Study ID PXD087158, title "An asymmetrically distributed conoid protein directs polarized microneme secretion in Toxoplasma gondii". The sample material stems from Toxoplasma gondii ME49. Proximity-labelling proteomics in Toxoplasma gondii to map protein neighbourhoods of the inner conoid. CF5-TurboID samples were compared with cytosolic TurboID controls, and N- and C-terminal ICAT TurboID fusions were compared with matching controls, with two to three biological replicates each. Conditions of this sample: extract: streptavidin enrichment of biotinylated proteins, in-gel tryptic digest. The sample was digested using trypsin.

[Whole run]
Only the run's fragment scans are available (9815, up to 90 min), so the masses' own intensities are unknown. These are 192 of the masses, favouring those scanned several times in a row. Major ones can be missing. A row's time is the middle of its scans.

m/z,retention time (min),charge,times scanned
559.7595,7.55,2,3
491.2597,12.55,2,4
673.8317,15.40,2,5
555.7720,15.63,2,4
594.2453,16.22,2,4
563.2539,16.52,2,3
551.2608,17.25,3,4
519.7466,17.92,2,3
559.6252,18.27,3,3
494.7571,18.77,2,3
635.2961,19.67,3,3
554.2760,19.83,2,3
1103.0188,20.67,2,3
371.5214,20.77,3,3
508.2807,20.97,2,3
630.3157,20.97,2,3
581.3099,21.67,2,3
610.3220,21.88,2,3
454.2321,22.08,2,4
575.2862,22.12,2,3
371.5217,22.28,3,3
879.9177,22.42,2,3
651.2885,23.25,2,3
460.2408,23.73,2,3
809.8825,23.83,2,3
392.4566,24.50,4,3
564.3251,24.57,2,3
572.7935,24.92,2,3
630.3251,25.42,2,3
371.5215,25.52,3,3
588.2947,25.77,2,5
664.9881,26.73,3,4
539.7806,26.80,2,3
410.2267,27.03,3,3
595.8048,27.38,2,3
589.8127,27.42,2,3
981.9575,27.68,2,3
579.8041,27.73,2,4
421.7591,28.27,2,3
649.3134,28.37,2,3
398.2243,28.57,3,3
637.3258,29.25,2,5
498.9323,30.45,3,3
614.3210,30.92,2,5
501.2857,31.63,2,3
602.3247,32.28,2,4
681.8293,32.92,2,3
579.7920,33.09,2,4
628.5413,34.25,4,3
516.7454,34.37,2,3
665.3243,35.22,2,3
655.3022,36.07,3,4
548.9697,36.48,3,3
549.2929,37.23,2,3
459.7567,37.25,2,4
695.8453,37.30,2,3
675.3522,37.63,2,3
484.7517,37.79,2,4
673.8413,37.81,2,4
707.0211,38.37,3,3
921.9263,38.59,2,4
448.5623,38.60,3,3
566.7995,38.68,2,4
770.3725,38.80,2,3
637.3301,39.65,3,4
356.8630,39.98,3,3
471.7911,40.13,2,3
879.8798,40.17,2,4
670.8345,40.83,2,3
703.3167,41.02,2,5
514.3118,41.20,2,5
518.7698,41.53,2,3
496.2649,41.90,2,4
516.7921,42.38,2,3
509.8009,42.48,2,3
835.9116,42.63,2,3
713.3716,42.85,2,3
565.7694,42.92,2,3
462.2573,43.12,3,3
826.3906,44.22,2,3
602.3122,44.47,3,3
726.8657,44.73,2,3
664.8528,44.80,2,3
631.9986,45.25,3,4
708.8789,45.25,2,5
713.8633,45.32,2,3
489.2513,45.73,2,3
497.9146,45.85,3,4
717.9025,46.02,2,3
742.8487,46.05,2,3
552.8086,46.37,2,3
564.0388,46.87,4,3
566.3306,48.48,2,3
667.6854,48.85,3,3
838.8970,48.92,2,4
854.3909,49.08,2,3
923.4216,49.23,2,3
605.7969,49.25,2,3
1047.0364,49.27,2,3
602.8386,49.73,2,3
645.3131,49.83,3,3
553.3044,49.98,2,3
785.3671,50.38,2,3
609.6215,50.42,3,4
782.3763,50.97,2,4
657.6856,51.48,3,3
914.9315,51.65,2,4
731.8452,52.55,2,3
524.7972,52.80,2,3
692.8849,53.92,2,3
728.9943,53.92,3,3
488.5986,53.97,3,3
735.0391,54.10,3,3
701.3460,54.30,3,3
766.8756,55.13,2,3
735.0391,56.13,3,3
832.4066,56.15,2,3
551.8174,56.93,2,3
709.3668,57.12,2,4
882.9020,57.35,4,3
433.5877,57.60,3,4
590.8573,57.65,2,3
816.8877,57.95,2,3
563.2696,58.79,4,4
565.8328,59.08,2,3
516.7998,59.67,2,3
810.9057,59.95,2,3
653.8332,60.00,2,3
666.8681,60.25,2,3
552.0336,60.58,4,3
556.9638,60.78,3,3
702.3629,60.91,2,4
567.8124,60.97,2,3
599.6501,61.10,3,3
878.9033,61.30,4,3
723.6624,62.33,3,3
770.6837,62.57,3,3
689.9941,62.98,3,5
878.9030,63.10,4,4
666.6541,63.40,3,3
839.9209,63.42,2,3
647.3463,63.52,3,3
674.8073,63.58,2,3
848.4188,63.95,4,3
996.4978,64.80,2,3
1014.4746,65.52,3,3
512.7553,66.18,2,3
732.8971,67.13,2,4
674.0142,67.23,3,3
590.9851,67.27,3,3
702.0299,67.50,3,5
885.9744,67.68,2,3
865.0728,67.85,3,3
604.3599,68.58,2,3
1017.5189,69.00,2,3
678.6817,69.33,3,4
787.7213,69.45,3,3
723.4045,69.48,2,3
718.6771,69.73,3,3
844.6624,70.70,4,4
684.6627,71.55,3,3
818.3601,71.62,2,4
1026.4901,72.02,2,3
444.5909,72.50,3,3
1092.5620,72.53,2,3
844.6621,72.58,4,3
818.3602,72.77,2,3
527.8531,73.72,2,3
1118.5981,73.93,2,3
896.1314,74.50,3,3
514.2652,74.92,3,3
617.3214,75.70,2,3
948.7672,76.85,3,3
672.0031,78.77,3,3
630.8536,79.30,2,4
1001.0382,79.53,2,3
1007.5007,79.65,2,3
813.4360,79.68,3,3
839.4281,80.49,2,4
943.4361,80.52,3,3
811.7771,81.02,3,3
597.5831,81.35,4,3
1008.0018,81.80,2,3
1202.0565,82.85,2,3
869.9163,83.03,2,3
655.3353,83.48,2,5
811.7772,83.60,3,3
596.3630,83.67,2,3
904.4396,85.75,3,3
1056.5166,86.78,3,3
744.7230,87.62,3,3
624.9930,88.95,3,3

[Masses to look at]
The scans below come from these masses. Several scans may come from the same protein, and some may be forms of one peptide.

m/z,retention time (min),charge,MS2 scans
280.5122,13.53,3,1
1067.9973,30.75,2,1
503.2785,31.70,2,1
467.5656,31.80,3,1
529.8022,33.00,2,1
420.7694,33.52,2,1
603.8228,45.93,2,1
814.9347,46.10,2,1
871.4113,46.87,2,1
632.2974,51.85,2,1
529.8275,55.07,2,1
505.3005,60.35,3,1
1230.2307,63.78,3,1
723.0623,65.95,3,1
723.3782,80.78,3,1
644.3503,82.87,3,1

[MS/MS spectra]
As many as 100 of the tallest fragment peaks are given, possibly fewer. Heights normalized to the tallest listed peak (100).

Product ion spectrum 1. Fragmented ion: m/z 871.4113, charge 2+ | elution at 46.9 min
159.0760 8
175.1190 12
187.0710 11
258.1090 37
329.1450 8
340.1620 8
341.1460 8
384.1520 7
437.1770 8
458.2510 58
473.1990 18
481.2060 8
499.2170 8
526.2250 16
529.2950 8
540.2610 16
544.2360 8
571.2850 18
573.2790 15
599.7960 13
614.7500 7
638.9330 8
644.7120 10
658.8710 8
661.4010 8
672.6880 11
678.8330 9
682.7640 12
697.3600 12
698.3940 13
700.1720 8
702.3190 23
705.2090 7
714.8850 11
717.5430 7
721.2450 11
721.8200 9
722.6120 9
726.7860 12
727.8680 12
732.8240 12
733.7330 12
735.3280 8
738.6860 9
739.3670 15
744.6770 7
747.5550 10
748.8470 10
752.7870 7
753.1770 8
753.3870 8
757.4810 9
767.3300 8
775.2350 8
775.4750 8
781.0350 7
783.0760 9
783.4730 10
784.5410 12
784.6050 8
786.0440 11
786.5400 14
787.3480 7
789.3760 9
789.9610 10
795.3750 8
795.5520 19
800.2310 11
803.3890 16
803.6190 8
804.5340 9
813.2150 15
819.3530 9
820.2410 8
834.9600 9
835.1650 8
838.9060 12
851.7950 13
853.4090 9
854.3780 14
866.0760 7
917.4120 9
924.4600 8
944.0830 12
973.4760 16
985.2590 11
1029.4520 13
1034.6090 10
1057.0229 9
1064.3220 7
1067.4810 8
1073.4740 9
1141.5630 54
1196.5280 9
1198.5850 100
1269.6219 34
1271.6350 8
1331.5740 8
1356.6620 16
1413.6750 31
Fragment assignments:
m/z 175.1190: y1 +R
m/z 458.2510: y3 +PW
m/z 573.2790: y4 +D
m/z 702.3190: y5 +E
m/z 973.4760: y8 +TGI
m/z 1141.5630: y10 +PA
m/z 571.2850: y10++
m/z 1198.5850: y11 +G
m/z 599.7960: y11++
m/z 1269.6219: y12 +A
m/z 1356.6620: y13 +S
m/z 678.8330: y13++
m/z 1413.6750: y14 +G
m/z 187.0710: b2 +GE
m/z 258.1090: b3 +A
m/z 329.1450: b4 +A
m/z 473.1990: b6 +GS
m/z 544.2360: b7 +A
m/z 526.2250: b7-H2O
m/z 159.0760: a2
Candidate sequences:
  GEAAGSAGPATGIEDPWR (secure)
Source protein: Chorein N-terminal domain-containing protein (TGME49_291180, S8F0C5)

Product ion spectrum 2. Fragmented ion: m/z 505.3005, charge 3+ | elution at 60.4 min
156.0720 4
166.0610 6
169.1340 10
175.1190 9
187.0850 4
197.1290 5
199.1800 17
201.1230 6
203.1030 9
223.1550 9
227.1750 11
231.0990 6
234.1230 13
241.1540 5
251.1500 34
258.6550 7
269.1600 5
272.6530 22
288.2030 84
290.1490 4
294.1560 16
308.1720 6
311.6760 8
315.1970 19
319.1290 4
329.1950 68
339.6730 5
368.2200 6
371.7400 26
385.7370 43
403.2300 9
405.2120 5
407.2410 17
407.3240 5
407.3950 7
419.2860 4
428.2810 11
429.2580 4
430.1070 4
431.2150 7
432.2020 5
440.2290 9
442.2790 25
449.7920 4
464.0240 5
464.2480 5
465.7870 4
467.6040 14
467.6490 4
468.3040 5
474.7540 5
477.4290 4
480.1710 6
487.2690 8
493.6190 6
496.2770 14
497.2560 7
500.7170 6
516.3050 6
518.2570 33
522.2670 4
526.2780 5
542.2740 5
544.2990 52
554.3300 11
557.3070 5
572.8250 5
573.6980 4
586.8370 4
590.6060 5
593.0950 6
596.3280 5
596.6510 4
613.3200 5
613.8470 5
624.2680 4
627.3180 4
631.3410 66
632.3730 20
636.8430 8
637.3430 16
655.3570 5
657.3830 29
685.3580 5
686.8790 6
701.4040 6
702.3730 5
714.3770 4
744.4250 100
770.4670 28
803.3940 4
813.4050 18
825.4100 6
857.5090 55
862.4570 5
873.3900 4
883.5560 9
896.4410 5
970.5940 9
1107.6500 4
Fragment assignments:
m/z 175.1190: y1 +R
m/z 288.2030: y2 +L
m/z 403.2300: y3 +D
m/z 518.2570: y4 +D
m/z 631.3410: y5 +L
m/z 744.4250: y6 +L
m/z 857.5090: y7 +L
m/z 429.2580: y7++
m/z 970.5940: y8 +L
m/z 1107.6500: y9 +H
m/z 554.3300: y9++
m/z 632.3730: y11++ +GV
m/z 467.6040: y12+++ +H
m/z 251.1500: b2 +LH
m/z 308.1720: b3 +G
m/z 407.2410: b4 +V
m/z 544.2990: b5 +H
m/z 272.6530: b5++
m/z 657.3830: b6 +L
m/z 329.1950: b6++
m/z 770.4670: b7 +L
m/z 385.7370: b7++
m/z 883.5560: b8 +L
m/z 442.2790: b8++
m/z 613.8470: b11++ +LDD
m/z 223.1550: a2
m/z 516.3050: a5
m/z 199.1800: LL-CO internal
m/z 227.1750: LL internal
m/z 294.1560: HGV internal
m/z 431.2150: HGVH internal
Candidate sequences:
  LHGVHLLLLDDLR (secure)
Source protein: Chorein N-terminal domain-containing protein (TGME49_291180, S8F0C5)

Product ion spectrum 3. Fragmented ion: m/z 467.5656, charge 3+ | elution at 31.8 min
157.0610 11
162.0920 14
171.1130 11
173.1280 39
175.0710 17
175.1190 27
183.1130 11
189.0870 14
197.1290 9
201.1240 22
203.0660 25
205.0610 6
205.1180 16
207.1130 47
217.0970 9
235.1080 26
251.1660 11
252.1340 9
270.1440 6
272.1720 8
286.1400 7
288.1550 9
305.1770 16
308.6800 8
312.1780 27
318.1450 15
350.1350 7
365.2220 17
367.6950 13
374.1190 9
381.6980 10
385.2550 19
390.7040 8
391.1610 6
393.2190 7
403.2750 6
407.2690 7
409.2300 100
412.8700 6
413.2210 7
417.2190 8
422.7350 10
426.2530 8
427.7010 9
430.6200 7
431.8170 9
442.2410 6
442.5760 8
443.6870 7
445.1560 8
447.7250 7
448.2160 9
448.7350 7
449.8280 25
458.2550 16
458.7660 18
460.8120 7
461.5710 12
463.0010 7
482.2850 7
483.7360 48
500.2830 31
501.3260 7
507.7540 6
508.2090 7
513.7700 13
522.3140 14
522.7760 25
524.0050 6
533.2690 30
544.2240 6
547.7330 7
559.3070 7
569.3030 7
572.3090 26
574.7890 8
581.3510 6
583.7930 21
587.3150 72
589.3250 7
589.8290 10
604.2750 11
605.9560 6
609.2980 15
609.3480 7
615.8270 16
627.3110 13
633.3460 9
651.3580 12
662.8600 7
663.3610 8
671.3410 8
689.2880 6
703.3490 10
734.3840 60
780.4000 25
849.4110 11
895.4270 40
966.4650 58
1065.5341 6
Fragment assignments:
m/z 175.1190: y1 +R
m/z 312.1780: y2 +H
m/z 409.2300: y3 +P
m/z 205.1180: y3++
m/z 522.3140: y4 +L
m/z 651.3580: y5 +E
m/z 780.4000: y6 +E
m/z 390.7040: y6++
m/z 895.4270: y7 +D
m/z 448.2160: y7++
m/z 966.4650: y8 +A
m/z 483.7360: y8++
m/z 1065.5341: y9 +V
m/z 533.2690: y9++
m/z 583.7930: y10++ +T
m/z 627.3110: y11++ +S
m/z 235.1080: b2 +FS
m/z 633.3460: y5-H2O
m/z 381.6980: y6-H2O++
m/z 574.7890: y10-H2O++
m/z 217.0970: b2-H2O
m/z 318.1450: b3-H2O
m/z 207.1130: a2
m/z 270.1440: STV-H2O internal
m/z 286.1400: VAD internal
m/z 288.1550: STV internal
m/z 374.1190: DEE internal
m/z 445.1560: ADEE internal
Candidate sequences:
  FSTVADEELPHR (secure)
Source protein: Chorein N-terminal domain-containing protein (TGME49_291180, S8F0C5)

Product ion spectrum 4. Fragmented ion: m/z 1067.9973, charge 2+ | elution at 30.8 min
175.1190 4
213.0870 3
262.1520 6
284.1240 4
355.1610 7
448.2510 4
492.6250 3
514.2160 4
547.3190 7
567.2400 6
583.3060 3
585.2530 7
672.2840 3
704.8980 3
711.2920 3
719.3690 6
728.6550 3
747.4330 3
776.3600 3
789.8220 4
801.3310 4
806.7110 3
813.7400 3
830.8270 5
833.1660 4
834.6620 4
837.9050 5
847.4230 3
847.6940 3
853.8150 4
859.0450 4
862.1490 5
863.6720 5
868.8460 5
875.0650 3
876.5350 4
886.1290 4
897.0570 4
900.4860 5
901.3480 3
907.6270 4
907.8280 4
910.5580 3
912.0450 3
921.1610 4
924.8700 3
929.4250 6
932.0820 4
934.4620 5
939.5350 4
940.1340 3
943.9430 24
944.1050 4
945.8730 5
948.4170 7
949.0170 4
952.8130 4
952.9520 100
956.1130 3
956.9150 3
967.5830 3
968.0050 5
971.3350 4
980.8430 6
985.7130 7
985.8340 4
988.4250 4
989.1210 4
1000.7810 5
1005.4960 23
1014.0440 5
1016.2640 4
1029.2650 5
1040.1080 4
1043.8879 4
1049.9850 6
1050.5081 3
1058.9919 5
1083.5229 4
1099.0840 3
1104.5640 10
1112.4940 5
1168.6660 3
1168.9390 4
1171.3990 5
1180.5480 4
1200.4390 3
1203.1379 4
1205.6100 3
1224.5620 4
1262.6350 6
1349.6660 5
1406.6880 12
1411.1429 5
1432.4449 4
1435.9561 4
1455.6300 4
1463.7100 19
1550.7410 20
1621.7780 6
Fragment assignments:
m/z 175.1190: y1 +R
m/z 262.1520: y2 +S
m/z 448.2510: y4 +SV
m/z 547.3190: y5 +V
m/z 719.3690: y7 +GD
m/z 847.4230: y9 +GA
m/z 934.4620: y10 +S
m/z 1005.4960: y11 +A
m/z 1104.5640: y12 +V
m/z 1205.6100: y13 +T
m/z 1262.6350: y14 +G
m/z 1349.6660: y15 +S
m/z 1406.6880: y16 +G
m/z 1463.7100: y17 +G
m/z 1550.7410: y18 +S
m/z 1621.7780: y19 +A
m/z 952.9520: y22++ +PDA
m/z 514.2160: b5
m/z 585.2530: b6 +A
m/z 672.2840: b7 +S
m/z 837.9050: y20-H2O++
m/z 943.9430: y22-H2O++
m/z 213.0870: b2-H2O
m/z 567.2400: b6-H2O
m/z 711.2920: b8-H2O
m/z 1112.4940: b13-H2O
m/z 1455.6300: b18-H2O
m/z 1058.9919: p-H2O++
m/z 284.1240: PDA internal
m/z 355.1610: PDAA internal
Candidate sequences:
  TEPDAASGGSGTVASGAGDVSVSR (secure)
Source protein: Chorein N-terminal domain-containing protein (TGME49_291180, S8F0C5)

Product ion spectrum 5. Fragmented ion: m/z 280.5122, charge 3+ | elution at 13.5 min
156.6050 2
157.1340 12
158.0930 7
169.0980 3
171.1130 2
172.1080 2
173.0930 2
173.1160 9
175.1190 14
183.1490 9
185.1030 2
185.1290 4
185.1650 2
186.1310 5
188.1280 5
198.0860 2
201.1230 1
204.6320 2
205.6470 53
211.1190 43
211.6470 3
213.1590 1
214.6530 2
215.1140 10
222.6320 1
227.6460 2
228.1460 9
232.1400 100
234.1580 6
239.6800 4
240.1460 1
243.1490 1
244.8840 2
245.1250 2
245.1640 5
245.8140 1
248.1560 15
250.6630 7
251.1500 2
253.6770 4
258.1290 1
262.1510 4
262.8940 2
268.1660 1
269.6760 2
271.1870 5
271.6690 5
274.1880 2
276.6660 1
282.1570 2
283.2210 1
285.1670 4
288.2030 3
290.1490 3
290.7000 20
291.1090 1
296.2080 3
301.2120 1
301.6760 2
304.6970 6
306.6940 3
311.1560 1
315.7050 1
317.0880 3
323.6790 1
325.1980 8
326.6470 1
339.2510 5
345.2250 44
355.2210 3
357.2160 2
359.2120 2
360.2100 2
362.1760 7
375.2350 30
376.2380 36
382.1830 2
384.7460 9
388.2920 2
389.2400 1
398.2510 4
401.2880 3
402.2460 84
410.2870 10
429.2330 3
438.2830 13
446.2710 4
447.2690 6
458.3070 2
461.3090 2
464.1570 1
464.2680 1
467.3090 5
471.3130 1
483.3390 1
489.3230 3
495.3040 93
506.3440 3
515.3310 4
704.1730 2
Fragment assignments:
m/z 175.1190: y1 +R
m/z 232.1400: y2 +G
m/z 345.2250: y3 +L
m/z 173.1160: y3++
m/z 402.2460: y4 +G
m/z 515.3310: y5 +L
m/z 306.6940: y6++ +P
m/z 384.7460: y7++ +R
m/z 228.1460: b2 +AR
m/z 325.1980: b3 +P
m/z 438.2830: b4 +L
m/z 495.3040: b5 +G
m/z 248.1560: b5++
m/z 304.6970: b6++ +L
m/z 158.0930: y1-NH3
m/z 215.1140: y2-NH3
m/z 211.1190: b2-NH3
m/z 410.2870: a4
m/z 467.3090: a5
m/z 171.1130: LG internal
m/z 268.1660: PLG internal
Candidate sequences:
  ARPLGLGR (secure)
Source protein: Chorein N-terminal domain-containing protein (TGME49_291180, S8F0C5)

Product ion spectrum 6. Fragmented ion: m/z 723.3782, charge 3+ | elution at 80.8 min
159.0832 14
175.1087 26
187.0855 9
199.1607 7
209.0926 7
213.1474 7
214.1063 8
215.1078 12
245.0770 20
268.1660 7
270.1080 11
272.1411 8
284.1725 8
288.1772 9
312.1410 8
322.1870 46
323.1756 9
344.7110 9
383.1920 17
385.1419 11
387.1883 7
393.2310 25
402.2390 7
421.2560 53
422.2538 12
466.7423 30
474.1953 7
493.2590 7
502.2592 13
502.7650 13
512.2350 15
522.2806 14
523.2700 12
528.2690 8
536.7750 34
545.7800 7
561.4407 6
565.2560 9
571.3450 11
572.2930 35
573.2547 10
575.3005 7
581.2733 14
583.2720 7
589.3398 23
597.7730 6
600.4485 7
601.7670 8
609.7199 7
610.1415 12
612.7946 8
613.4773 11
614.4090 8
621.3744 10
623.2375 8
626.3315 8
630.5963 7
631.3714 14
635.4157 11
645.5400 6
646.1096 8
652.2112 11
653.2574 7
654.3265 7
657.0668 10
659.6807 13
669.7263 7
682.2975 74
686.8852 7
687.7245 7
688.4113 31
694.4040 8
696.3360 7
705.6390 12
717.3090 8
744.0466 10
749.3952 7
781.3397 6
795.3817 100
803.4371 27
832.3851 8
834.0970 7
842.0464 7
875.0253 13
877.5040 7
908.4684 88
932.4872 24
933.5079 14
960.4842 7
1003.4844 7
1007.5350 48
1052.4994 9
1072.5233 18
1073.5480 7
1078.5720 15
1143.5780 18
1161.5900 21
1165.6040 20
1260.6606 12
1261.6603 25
Fragment assignments:
m/z 682.2975: y5
m/z 795.3817: y6 +L
m/z 908.4684: y7 +L
m/z 1007.5350: y8 +V
m/z 1078.5720: y9 +A
m/z 1165.6040: y10 +S
m/z 322.1870: b3 +AHL
m/z 421.2560: b4 +V
m/z 589.3398: b6 +PA
m/z 688.4113: b7 +V
m/z 344.7110: b7++
m/z 803.4371: b8 +D
m/z 932.4872: b9 +E
m/z 466.7423: b9++
m/z 502.2592: b10++ +A
m/z 545.7800: b11++ +S
m/z 1161.5900: b12 +A
m/z 1260.6606: b13 +V
m/z 493.2590: b10-H2O++
m/z 536.7750: b11-H2O++
m/z 1143.5780: b12-H2O
m/z 572.2930: b12-H2O++
m/z 245.0770: DE internal
m/z 268.1660: VPA internal
m/z 383.1920: PAVD internal
m/z 512.2350: PAVDE internal
m/z 583.2720: PAVDEA internal
m/z 502.7650: b10++ M+1
Candidate sequences:
  AHLVPAVDEASAVLLC(cam)EAFR (secure)
Source protein: Chorein N-terminal domain-containing protein (TGME49_291180, S8F0C5)

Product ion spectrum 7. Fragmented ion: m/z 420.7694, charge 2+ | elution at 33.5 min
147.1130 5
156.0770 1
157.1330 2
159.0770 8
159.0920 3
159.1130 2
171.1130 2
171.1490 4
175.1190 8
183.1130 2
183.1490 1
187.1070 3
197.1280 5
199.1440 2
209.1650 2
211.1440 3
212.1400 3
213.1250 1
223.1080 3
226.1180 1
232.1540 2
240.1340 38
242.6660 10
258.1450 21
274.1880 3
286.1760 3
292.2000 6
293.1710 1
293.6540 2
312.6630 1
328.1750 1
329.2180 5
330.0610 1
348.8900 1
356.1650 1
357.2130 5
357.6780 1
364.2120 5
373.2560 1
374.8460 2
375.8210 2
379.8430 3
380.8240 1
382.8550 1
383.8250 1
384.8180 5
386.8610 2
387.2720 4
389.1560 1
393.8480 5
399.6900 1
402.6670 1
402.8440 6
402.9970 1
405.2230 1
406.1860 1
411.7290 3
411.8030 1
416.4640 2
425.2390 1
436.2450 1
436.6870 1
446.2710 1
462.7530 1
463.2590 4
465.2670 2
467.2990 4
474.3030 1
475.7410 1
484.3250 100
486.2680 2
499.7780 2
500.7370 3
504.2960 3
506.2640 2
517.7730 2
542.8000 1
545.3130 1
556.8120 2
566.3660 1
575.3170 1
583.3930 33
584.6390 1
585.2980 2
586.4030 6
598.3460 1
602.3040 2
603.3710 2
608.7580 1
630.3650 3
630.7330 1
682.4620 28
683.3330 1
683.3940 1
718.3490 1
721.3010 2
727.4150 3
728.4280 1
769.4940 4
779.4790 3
Fragment assignments:
m/z 175.1190: y1 +R
m/z 274.1880: y2 +V
m/z 387.2720: y3 +L
m/z 484.3250: y4 +P
m/z 242.6660: y4++
m/z 583.3930: y5 +V
m/z 292.2000: y5++
m/z 682.4620: y6 +V
m/z 769.4940: y7 +S
m/z 159.0770: b2 +AS
m/z 258.1450: b3 +V
m/z 357.2130: b4 +V
m/z 467.2990: y4-NH3
m/z 566.3660: y5-NH3
m/z 240.1340: b3-H2O
m/z 329.2180: a4
m/z 159.1130: SV-CO internal
m/z 171.1490: VV-CO internal
m/z 183.1490: PL-CO internal
m/z 187.1070: SV internal
m/z 197.1280: VP internal
m/z 199.1440: VV internal
m/z 211.1440: PL internal
m/z 286.1760: SVV internal
Candidate sequences:
  ASVVPLVR (secure)
Source protein: Chorein N-terminal domain-containing protein (TGME49_291180, S8F0C5)

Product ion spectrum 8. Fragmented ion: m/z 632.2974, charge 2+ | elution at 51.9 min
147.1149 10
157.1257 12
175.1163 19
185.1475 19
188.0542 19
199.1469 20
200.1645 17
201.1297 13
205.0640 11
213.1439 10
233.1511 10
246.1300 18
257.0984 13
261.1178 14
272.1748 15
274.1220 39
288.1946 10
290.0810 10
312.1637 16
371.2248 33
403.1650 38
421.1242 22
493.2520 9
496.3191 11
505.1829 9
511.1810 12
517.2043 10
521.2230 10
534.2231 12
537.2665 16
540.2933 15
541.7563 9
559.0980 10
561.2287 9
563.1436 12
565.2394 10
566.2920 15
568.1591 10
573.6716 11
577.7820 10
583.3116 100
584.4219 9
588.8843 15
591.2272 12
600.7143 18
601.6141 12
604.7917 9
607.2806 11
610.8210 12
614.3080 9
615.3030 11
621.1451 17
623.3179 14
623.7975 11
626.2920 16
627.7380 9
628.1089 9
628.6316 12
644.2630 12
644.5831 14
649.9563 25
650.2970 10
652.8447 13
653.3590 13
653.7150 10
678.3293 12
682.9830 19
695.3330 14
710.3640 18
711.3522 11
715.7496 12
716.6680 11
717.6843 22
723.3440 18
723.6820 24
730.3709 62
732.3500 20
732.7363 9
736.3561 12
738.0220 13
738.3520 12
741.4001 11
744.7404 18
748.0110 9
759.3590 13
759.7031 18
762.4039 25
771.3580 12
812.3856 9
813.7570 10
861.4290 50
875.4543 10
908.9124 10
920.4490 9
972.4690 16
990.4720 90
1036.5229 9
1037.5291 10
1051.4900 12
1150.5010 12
Fragment assignments:
m/z 175.1163: y1 +R
m/z 272.1748: y2 +P
m/z 861.4290: y7
m/z 990.4720: y8 +E
m/z 1150.5010: y9 +C(cam)
m/z 274.1220: b2 +LC(cam)
m/z 403.1650: b3 +E
m/z 566.2920: y5-NH3
m/z 972.4690: y8-H2O
m/z 246.1300: a2
m/z 421.1242: C(cam)EM internal
Candidate sequences:
  LC(cam)EMFPDVPR (secure)
Source protein: Chorein N-terminal domain-containing protein (TGME49_291180, S8F0C5)

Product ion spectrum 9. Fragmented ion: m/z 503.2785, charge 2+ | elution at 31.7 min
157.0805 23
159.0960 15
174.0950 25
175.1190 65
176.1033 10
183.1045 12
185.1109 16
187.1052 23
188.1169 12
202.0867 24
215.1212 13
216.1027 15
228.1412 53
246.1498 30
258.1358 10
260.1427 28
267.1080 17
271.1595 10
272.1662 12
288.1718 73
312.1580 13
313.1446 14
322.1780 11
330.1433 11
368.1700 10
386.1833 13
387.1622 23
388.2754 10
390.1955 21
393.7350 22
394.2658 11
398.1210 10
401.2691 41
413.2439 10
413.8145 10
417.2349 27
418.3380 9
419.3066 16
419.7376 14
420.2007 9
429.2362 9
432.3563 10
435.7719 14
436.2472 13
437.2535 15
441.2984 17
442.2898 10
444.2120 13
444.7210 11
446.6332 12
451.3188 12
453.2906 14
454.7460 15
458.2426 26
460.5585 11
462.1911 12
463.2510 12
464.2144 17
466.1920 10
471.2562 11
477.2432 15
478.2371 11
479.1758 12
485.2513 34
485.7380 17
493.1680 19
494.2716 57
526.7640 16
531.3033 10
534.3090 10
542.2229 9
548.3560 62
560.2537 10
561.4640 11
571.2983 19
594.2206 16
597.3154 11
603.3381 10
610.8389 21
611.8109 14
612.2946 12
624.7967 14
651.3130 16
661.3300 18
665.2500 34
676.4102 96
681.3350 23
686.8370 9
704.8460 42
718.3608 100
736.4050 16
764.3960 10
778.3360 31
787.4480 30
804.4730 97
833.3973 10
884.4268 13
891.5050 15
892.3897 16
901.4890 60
Fragment assignments:
m/z 175.1190: y1 +R
m/z 548.3560: y4 +FLL
m/z 676.4102: y5 +Q
m/z 804.4730: y6 +Q
m/z 891.5050: y7 +S
m/z 330.1433: b3 +NSQ
m/z 787.4480: y6-NH3
m/z 437.2535: y7-H2O++
m/z 494.2716: p-H2O++
Candidate sequences:
  NSQQFLLR (secure)
Source protein: Chorein N-terminal domain-containing protein (TGME49_291180, S8F0C5)

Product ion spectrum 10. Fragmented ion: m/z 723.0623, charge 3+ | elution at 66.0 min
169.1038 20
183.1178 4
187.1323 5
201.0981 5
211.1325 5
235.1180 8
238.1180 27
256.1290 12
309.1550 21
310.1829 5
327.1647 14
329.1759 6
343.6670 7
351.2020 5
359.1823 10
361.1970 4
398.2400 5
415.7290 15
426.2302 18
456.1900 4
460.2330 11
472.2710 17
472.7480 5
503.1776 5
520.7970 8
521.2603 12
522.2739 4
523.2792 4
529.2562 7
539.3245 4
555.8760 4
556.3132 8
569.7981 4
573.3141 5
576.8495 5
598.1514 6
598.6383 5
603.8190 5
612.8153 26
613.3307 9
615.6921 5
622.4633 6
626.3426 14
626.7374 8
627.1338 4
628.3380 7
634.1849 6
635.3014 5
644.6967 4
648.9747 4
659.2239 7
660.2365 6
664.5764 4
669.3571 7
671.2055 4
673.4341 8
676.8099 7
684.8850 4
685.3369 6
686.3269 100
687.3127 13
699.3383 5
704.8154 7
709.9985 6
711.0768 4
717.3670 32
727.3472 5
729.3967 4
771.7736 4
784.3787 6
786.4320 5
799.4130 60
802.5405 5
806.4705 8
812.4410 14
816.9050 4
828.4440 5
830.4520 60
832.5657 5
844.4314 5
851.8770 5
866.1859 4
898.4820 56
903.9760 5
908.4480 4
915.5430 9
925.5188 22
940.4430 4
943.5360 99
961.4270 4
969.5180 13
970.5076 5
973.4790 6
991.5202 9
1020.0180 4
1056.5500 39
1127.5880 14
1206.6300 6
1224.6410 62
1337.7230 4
Fragment assignments:
m/z 460.2330: y4
m/z 686.3269: y6 +PE
m/z 343.6670: y6++
m/z 799.4130: y7 +L
m/z 898.4820: y8 +V
m/z 969.5180: y9 +A
m/z 1056.5500: y10 +S
m/z 1127.5880: y11 +A
m/z 1224.6410: y12 +P
m/z 1337.7230: y13 +L
m/z 235.1180: b2 +HP
m/z 717.3670: b7
m/z 830.4520: b8 +L
m/z 415.7290: b8++
m/z 943.5360: b9 +L
m/z 472.2710: b9++
m/z 520.7970: b10++ +P
m/z 556.3132: b11++ +A
m/z 684.8850: b14++ +SAV
m/z 1206.6300: y12-H2O
m/z 603.8190: y12-H2O++
m/z 812.4410: b8-H2O
m/z 925.5188: b9-H2O
m/z 626.3426: b13-H2O++
m/z 915.5430: a9
m/z 238.1180: PAS-H2O internal
m/z 256.1290: PAS internal
m/z 327.1647: PASA internal
Candidate sequences:
  HPSQAPVLLPASAVLPEMGPR (secure)
Source protein: Chorein N-terminal domain-containing protein (TGME49_291180, S8F0C5)

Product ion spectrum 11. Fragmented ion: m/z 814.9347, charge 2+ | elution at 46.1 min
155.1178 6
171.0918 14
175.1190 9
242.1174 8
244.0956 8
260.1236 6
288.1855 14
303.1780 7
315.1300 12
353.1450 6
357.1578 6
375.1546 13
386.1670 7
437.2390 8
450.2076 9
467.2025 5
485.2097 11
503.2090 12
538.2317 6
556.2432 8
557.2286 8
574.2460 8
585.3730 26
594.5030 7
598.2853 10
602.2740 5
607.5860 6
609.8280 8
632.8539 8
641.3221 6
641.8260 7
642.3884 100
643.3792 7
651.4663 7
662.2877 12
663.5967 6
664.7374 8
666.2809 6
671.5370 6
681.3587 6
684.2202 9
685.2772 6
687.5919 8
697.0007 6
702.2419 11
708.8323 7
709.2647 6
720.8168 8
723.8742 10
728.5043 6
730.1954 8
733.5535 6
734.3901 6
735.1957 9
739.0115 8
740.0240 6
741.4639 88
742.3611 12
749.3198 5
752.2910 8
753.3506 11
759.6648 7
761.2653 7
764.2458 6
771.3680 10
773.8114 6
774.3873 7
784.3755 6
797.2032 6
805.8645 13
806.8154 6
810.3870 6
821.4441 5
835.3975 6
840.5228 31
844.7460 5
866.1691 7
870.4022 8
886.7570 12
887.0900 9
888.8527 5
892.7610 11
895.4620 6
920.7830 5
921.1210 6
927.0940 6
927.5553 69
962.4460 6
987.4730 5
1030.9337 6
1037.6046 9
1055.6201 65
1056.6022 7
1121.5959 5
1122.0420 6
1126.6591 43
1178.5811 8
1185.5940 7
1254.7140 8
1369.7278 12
Fragment assignments:
m/z 175.1190: y1 +R
m/z 585.3730: y5
m/z 642.3884: y6 +G
m/z 741.4639: y7 +V
m/z 840.5228: y8 +V
m/z 927.5553: y9 +S
m/z 1055.6201: y10 +Q
m/z 1126.6591: y11 +A
m/z 1254.7140: y12 +Q
m/z 1369.7278: y13 +D
m/z 260.1236: b3 +STA
m/z 375.1546: b4 +D
m/z 503.2090: b5 +Q
m/z 574.2460: b6 +A
m/z 987.4730: b10
m/z 1037.6046: y10-H2O
m/z 242.1174: b3-H2O
m/z 556.2432: b6-H2O
m/z 685.2772: b7-NH3
m/z 870.4022: b9-H2O
m/z 315.1300: ADQ internal
m/z 386.1670: ADQA internal
Candidate sequences:
  STADQAQSVVGPSILR (secure)
Source protein: Chorein N-terminal domain-containing protein (TGME49_291180, S8F0C5)

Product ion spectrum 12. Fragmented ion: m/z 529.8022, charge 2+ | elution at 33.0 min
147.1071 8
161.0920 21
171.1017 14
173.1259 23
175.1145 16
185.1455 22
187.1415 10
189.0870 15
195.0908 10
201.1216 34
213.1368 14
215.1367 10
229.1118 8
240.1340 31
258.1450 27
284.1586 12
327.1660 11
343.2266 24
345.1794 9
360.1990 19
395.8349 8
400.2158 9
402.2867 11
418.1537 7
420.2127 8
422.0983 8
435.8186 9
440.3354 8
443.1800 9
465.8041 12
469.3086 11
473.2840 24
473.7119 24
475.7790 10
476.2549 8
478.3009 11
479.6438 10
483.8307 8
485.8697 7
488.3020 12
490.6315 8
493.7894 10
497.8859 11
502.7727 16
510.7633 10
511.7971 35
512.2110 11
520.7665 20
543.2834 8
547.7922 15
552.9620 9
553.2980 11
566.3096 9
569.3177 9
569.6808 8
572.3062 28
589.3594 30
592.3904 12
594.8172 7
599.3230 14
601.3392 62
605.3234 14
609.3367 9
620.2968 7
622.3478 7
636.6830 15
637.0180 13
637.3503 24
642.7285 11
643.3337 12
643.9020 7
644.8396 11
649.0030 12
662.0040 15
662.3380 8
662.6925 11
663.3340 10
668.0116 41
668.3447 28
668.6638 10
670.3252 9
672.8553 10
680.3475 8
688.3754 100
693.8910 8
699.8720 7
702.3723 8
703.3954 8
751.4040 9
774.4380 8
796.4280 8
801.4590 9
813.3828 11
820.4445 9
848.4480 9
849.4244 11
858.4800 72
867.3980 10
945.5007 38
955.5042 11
Fragment assignments:
m/z 360.1990: y3 +GQR
m/z 473.2840: y4 +L
m/z 601.3392: y6 +GA
m/z 688.3754: y7 +S
m/z 801.4590: y8 +L
m/z 858.4800: y9 +G
m/z 201.1216: b2 +LS
m/z 258.1450: b3 +G
m/z 240.1340: b3-H2O
m/z 173.1259: a2
m/z 345.1794: SGLS internal
Candidate sequences:
  LSGLSGALGQR (secure)
Source protein: Chorein N-terminal domain-containing protein (TGME49_291180, S8F0C5)

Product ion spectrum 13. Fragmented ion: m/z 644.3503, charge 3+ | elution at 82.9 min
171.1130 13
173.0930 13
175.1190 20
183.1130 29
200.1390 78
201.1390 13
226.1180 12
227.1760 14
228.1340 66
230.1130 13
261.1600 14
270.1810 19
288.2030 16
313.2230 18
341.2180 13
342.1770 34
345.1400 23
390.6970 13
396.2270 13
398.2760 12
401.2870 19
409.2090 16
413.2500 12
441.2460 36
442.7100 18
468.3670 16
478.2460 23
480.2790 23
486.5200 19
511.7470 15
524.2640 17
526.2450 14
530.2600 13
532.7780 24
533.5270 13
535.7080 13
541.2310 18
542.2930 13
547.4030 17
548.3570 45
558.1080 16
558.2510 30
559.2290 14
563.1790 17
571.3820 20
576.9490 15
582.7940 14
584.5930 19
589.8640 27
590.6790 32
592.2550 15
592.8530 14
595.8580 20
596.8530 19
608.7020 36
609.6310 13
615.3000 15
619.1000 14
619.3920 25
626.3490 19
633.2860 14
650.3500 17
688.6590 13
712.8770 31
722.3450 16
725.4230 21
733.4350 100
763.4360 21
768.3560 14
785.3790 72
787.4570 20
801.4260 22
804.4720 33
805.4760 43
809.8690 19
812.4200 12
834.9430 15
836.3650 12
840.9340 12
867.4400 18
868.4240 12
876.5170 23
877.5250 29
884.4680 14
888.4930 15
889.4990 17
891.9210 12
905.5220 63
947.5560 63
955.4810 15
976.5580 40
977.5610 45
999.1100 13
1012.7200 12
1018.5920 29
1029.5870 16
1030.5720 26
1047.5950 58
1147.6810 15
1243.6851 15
Fragment assignments:
m/z 175.1190: y1 +R
m/z 288.2030: y2 +L
m/z 401.2870: y3 +L
m/z 548.3570: y4 +F
m/z 619.3920: y5 +A
m/z 733.4350: y6 +N
m/z 804.4720: y7 +A
m/z 905.5220: y8 +T
m/z 976.5580: y9 +A
m/z 1047.5950: y10 +A
m/z 228.1340: b2 +NL
m/z 342.1770: b3 +N
m/z 441.2460: b4 +V
m/z 542.2930: b5 +T
m/z 785.3790: b7 +QD
m/z 955.4810: b9 +VA
m/z 888.4930: y8-NH3
m/z 1029.5870: y10-H2O
m/z 1030.5720: y10-NH3
m/z 1243.6851: y12-H2O
m/z 768.3560: b7-NH3
m/z 200.1390: a2
m/z 413.2500: a4
m/z 345.1400: TQD internal
m/z 977.5610: y9 M+1
Candidate sequences:
  NLNVTQDVAATANAFLLR (secure)
Source protein: Chorein N-terminal domain-containing protein (TGME49_291180, S8F0C5)

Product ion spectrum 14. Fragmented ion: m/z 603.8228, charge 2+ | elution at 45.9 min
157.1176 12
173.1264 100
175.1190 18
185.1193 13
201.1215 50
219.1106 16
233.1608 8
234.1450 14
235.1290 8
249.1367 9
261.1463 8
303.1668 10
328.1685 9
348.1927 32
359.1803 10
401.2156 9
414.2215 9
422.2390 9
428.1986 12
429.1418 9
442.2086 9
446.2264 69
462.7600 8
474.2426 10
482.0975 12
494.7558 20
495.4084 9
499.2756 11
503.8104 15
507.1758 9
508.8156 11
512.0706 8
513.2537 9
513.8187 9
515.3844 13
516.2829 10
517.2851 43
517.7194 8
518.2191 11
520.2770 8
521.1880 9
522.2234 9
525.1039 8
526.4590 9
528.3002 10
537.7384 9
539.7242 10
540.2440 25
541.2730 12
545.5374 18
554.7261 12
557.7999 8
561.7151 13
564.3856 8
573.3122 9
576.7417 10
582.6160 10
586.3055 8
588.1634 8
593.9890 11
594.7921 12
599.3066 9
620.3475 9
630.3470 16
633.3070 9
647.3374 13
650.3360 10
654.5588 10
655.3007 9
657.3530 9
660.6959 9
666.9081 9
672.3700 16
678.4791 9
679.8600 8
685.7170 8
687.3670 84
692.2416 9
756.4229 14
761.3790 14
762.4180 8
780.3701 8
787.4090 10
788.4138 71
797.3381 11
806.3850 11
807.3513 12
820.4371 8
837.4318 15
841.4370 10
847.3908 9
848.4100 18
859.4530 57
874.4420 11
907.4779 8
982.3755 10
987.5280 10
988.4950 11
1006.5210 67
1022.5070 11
Fragment assignments:
m/z 234.1450: y2 +SK
m/z 446.2264: y4 +PD
m/z 630.3470: y6 +LA
m/z 687.3670: y7 +G
m/z 788.4138: y8 +T
m/z 859.4530: y9 +A
m/z 1006.5210: y10 +F
m/z 201.1215: b2 +SL
m/z 348.1927: b3 +F
m/z 520.2770: b5 +AT
m/z 841.4370: y9-H2O
m/z 494.7558: y10-H2O++
m/z 401.2156: b4-H2O
m/z 672.3700: b7-H2O
m/z 173.1264: a2
Candidate sequences:
  SLFATGLAPDSK (secure)
Source protein: Chorein N-terminal domain-containing protein (TGME49_291180, S8F0C5)

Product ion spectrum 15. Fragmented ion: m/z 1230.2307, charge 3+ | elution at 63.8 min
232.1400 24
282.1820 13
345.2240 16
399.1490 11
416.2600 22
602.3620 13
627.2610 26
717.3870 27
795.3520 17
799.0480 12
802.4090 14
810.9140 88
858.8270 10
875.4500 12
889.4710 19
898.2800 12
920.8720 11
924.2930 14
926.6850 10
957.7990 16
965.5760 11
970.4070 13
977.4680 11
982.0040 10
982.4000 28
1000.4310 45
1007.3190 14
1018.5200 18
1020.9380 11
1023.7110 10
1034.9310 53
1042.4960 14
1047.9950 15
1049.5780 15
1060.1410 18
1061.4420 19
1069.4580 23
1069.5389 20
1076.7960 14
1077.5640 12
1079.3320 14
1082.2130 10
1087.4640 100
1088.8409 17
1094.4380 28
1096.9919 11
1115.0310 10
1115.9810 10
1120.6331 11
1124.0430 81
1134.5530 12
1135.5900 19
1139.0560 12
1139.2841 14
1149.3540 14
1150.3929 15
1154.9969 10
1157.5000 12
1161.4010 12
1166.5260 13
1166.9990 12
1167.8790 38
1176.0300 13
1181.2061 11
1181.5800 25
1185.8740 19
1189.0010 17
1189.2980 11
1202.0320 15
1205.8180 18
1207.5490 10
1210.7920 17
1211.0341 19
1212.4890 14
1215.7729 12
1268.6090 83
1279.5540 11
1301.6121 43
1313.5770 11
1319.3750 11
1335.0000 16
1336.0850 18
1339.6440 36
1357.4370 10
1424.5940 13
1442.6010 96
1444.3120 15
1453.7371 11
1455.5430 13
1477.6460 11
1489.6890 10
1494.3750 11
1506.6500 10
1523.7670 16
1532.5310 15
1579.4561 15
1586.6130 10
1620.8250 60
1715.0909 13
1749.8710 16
Fragment assignments:
m/z 232.1400: y2 +GR
m/z 345.2240: y3 +L
m/z 416.2600: y4 +A
m/z 602.3620: y6 +SV
m/z 717.3870: y7 +D
m/z 889.4710: y9 +TA
m/z 1018.5200: y10 +E
m/z 1181.5800: y11 +Y
m/z 1268.6090: y12 +S
m/z 1339.6440: y13 +A
m/z 1523.7670: y15 +AL
m/z 1620.8250: y16 +P
m/z 810.9140: y16++
m/z 1749.8710: y17 +E
m/z 1124.0430: y22++
m/z 1301.6121: y25++ +PEE
m/z 1000.4310: b9
m/z 1087.4640: b10 +S
m/z 1442.6010: b13 +PEE
m/z 920.8720: b17++
m/z 970.4070: b18++ +V
m/z 1034.9310: b19++ +E
m/z 1211.0341: b23++
m/z 1336.0850: b25++ +SY
m/z 802.4090: y16-NH3++
m/z 1115.0310: y22-H2O++
m/z 1069.4580: b10-H2O
m/z 1424.5940: b13-H2O
m/z 1166.9990: b22-NH3++
m/z 1202.0320: b23-H2O++
m/z 1477.6460: b28-H2O++
m/z 282.1820: PAL internal
m/z 399.1490: EPGD internal
m/z 627.2610: PGDEVE internal
Candidate sequences:
  ERGEEAQEASPEEPGDEVEPALASYETADSVALGR (secure)
Source protein: Chorein N-terminal domain-containing protein (TGME49_291180, S8F0C5)

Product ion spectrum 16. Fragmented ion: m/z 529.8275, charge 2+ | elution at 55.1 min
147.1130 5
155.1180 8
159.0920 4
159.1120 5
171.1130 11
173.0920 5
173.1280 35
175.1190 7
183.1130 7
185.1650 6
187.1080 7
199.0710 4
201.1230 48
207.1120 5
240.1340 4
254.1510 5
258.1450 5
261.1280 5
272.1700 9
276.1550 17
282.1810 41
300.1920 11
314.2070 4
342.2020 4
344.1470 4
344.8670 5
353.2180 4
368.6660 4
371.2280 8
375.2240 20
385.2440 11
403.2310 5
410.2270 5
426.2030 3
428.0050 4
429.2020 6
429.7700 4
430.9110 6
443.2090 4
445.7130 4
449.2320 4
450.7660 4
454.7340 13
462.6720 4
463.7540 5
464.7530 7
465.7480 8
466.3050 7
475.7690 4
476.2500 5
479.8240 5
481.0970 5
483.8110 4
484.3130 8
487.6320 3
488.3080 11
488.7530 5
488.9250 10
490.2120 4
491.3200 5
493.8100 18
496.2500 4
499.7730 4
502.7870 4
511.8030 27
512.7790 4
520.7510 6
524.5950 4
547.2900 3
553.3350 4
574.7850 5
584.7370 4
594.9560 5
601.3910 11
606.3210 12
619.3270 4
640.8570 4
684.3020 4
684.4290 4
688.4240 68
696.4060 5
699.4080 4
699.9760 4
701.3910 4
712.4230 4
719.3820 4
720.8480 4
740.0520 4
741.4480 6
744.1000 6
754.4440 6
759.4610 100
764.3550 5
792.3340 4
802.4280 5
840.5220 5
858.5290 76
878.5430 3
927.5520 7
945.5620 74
Fragment assignments:
m/z 147.1130: y1 +K
m/z 276.1550: y2 +E
m/z 375.2240: y3 +V
m/z 488.3080: y4 +L
m/z 601.3910: y5 +I
m/z 688.4240: y6 +S
m/z 759.4610: y7 +A
m/z 858.5290: y8 +V
m/z 429.7700: y8++
m/z 945.5620: y9 +S
m/z 201.1230: b2 +LS
m/z 300.1920: b3 +V
m/z 371.2280: b4 +A
m/z 684.4290: b7 +SIL
m/z 258.1450: y2-H2O
m/z 741.4480: y7-H2O
m/z 840.5220: y8-H2O
m/z 927.5520: y9-H2O
m/z 183.1130: b2-H2O
m/z 282.1810: b3-H2O
m/z 353.2180: b4-H2O
m/z 553.3350: b6-H2O
m/z 173.1280: a2
m/z 159.1120: SV-CO internal
m/z 171.1130: VA internal
m/z 187.1080: SV internal
m/z 314.2070: SIL internal
m/z 342.2020: LVE internal
m/z 385.2440: ASIL internal
Candidate sequences:
  LSVASILVEK (secure)
Source protein: Chorein N-terminal domain-containing protein (TGME49_291180, S8F0C5)

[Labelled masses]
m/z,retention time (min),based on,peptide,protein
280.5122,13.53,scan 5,ARPLGLGR,Chorein N-terminal domain-containing protein (S8F0C5)
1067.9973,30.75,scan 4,TEPDAASGGSGTVASGAGDVSVSR,Chorein N-terminal domain-containing protein (S8F0C5)
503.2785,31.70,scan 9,NSQQFLLR,Chorein N-terminal domain-containing protein (S8F0C5)
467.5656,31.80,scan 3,FSTVADEELPHR,Chorein N-terminal domain-containing protein (S8F0C5)
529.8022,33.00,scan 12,LSGLSGALGQR,Chorein N-terminal domain-containing protein (S8F0C5)
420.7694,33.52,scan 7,ASVVPLVR,Chorein N-terminal domain-containing protein (S8F0C5)
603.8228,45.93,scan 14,SLFATGLAPDSK,Chorein N-terminal domain-containing protein (S8F0C5)
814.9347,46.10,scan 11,STADQAQSVVGPSILR,Chorein N-terminal domain-containing protein (S8F0C5)
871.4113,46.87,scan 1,GEAAGSAGPATGIEDPWR,Chorein N-terminal domain-containing protein (S8F0C5)
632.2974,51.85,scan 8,LC(cam)EMFPDVPR,Chorein N-terminal domain-containing protein (S8F0C5)
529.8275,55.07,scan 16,LSVASILVEK,Chorein N-terminal domain-containing protein (S8F0C5)
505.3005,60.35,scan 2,LHGVHLLLLDDLR,Chorein N-terminal domain-containing protein (S8F0C5)
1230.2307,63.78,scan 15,ERGEEAQEASPEEPGDEVEPALASYETADSVALGR,Chorein N-terminal domain-containing protein (S8F0C5)
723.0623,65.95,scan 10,HPSQAPVLLPASAVLPEMGPR,Chorein N-terminal domain-containing protein (S8F0C5)
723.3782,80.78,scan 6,AHLVPAVDEASAVLLC(cam)EAFR,Chorein N-terminal domain-containing protein (S8F0C5)
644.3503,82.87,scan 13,NLNVTQDVAATANAFLLR,Chorein N-terminal domain-containing protein (S8F0C5)

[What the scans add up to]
- Scans 1, 2, 3, 4, 5, 6, 7, 8, 9, 10, 11, 12, 13, 14, 15 and 16: 16 peptides of Chorein N-terminal domain-containing protein (TGME49_291180, S8F0C5). These scans cover residues 2372-2379, 2393-2439, 2467-2487, 2624-2643, 2872-2895, 2903-2923, 2926-2943, 3029-3046, 3136-3147, 3225-3240, 3337-3346, 3352-3369 and 3655-3665 of its 5354 residues.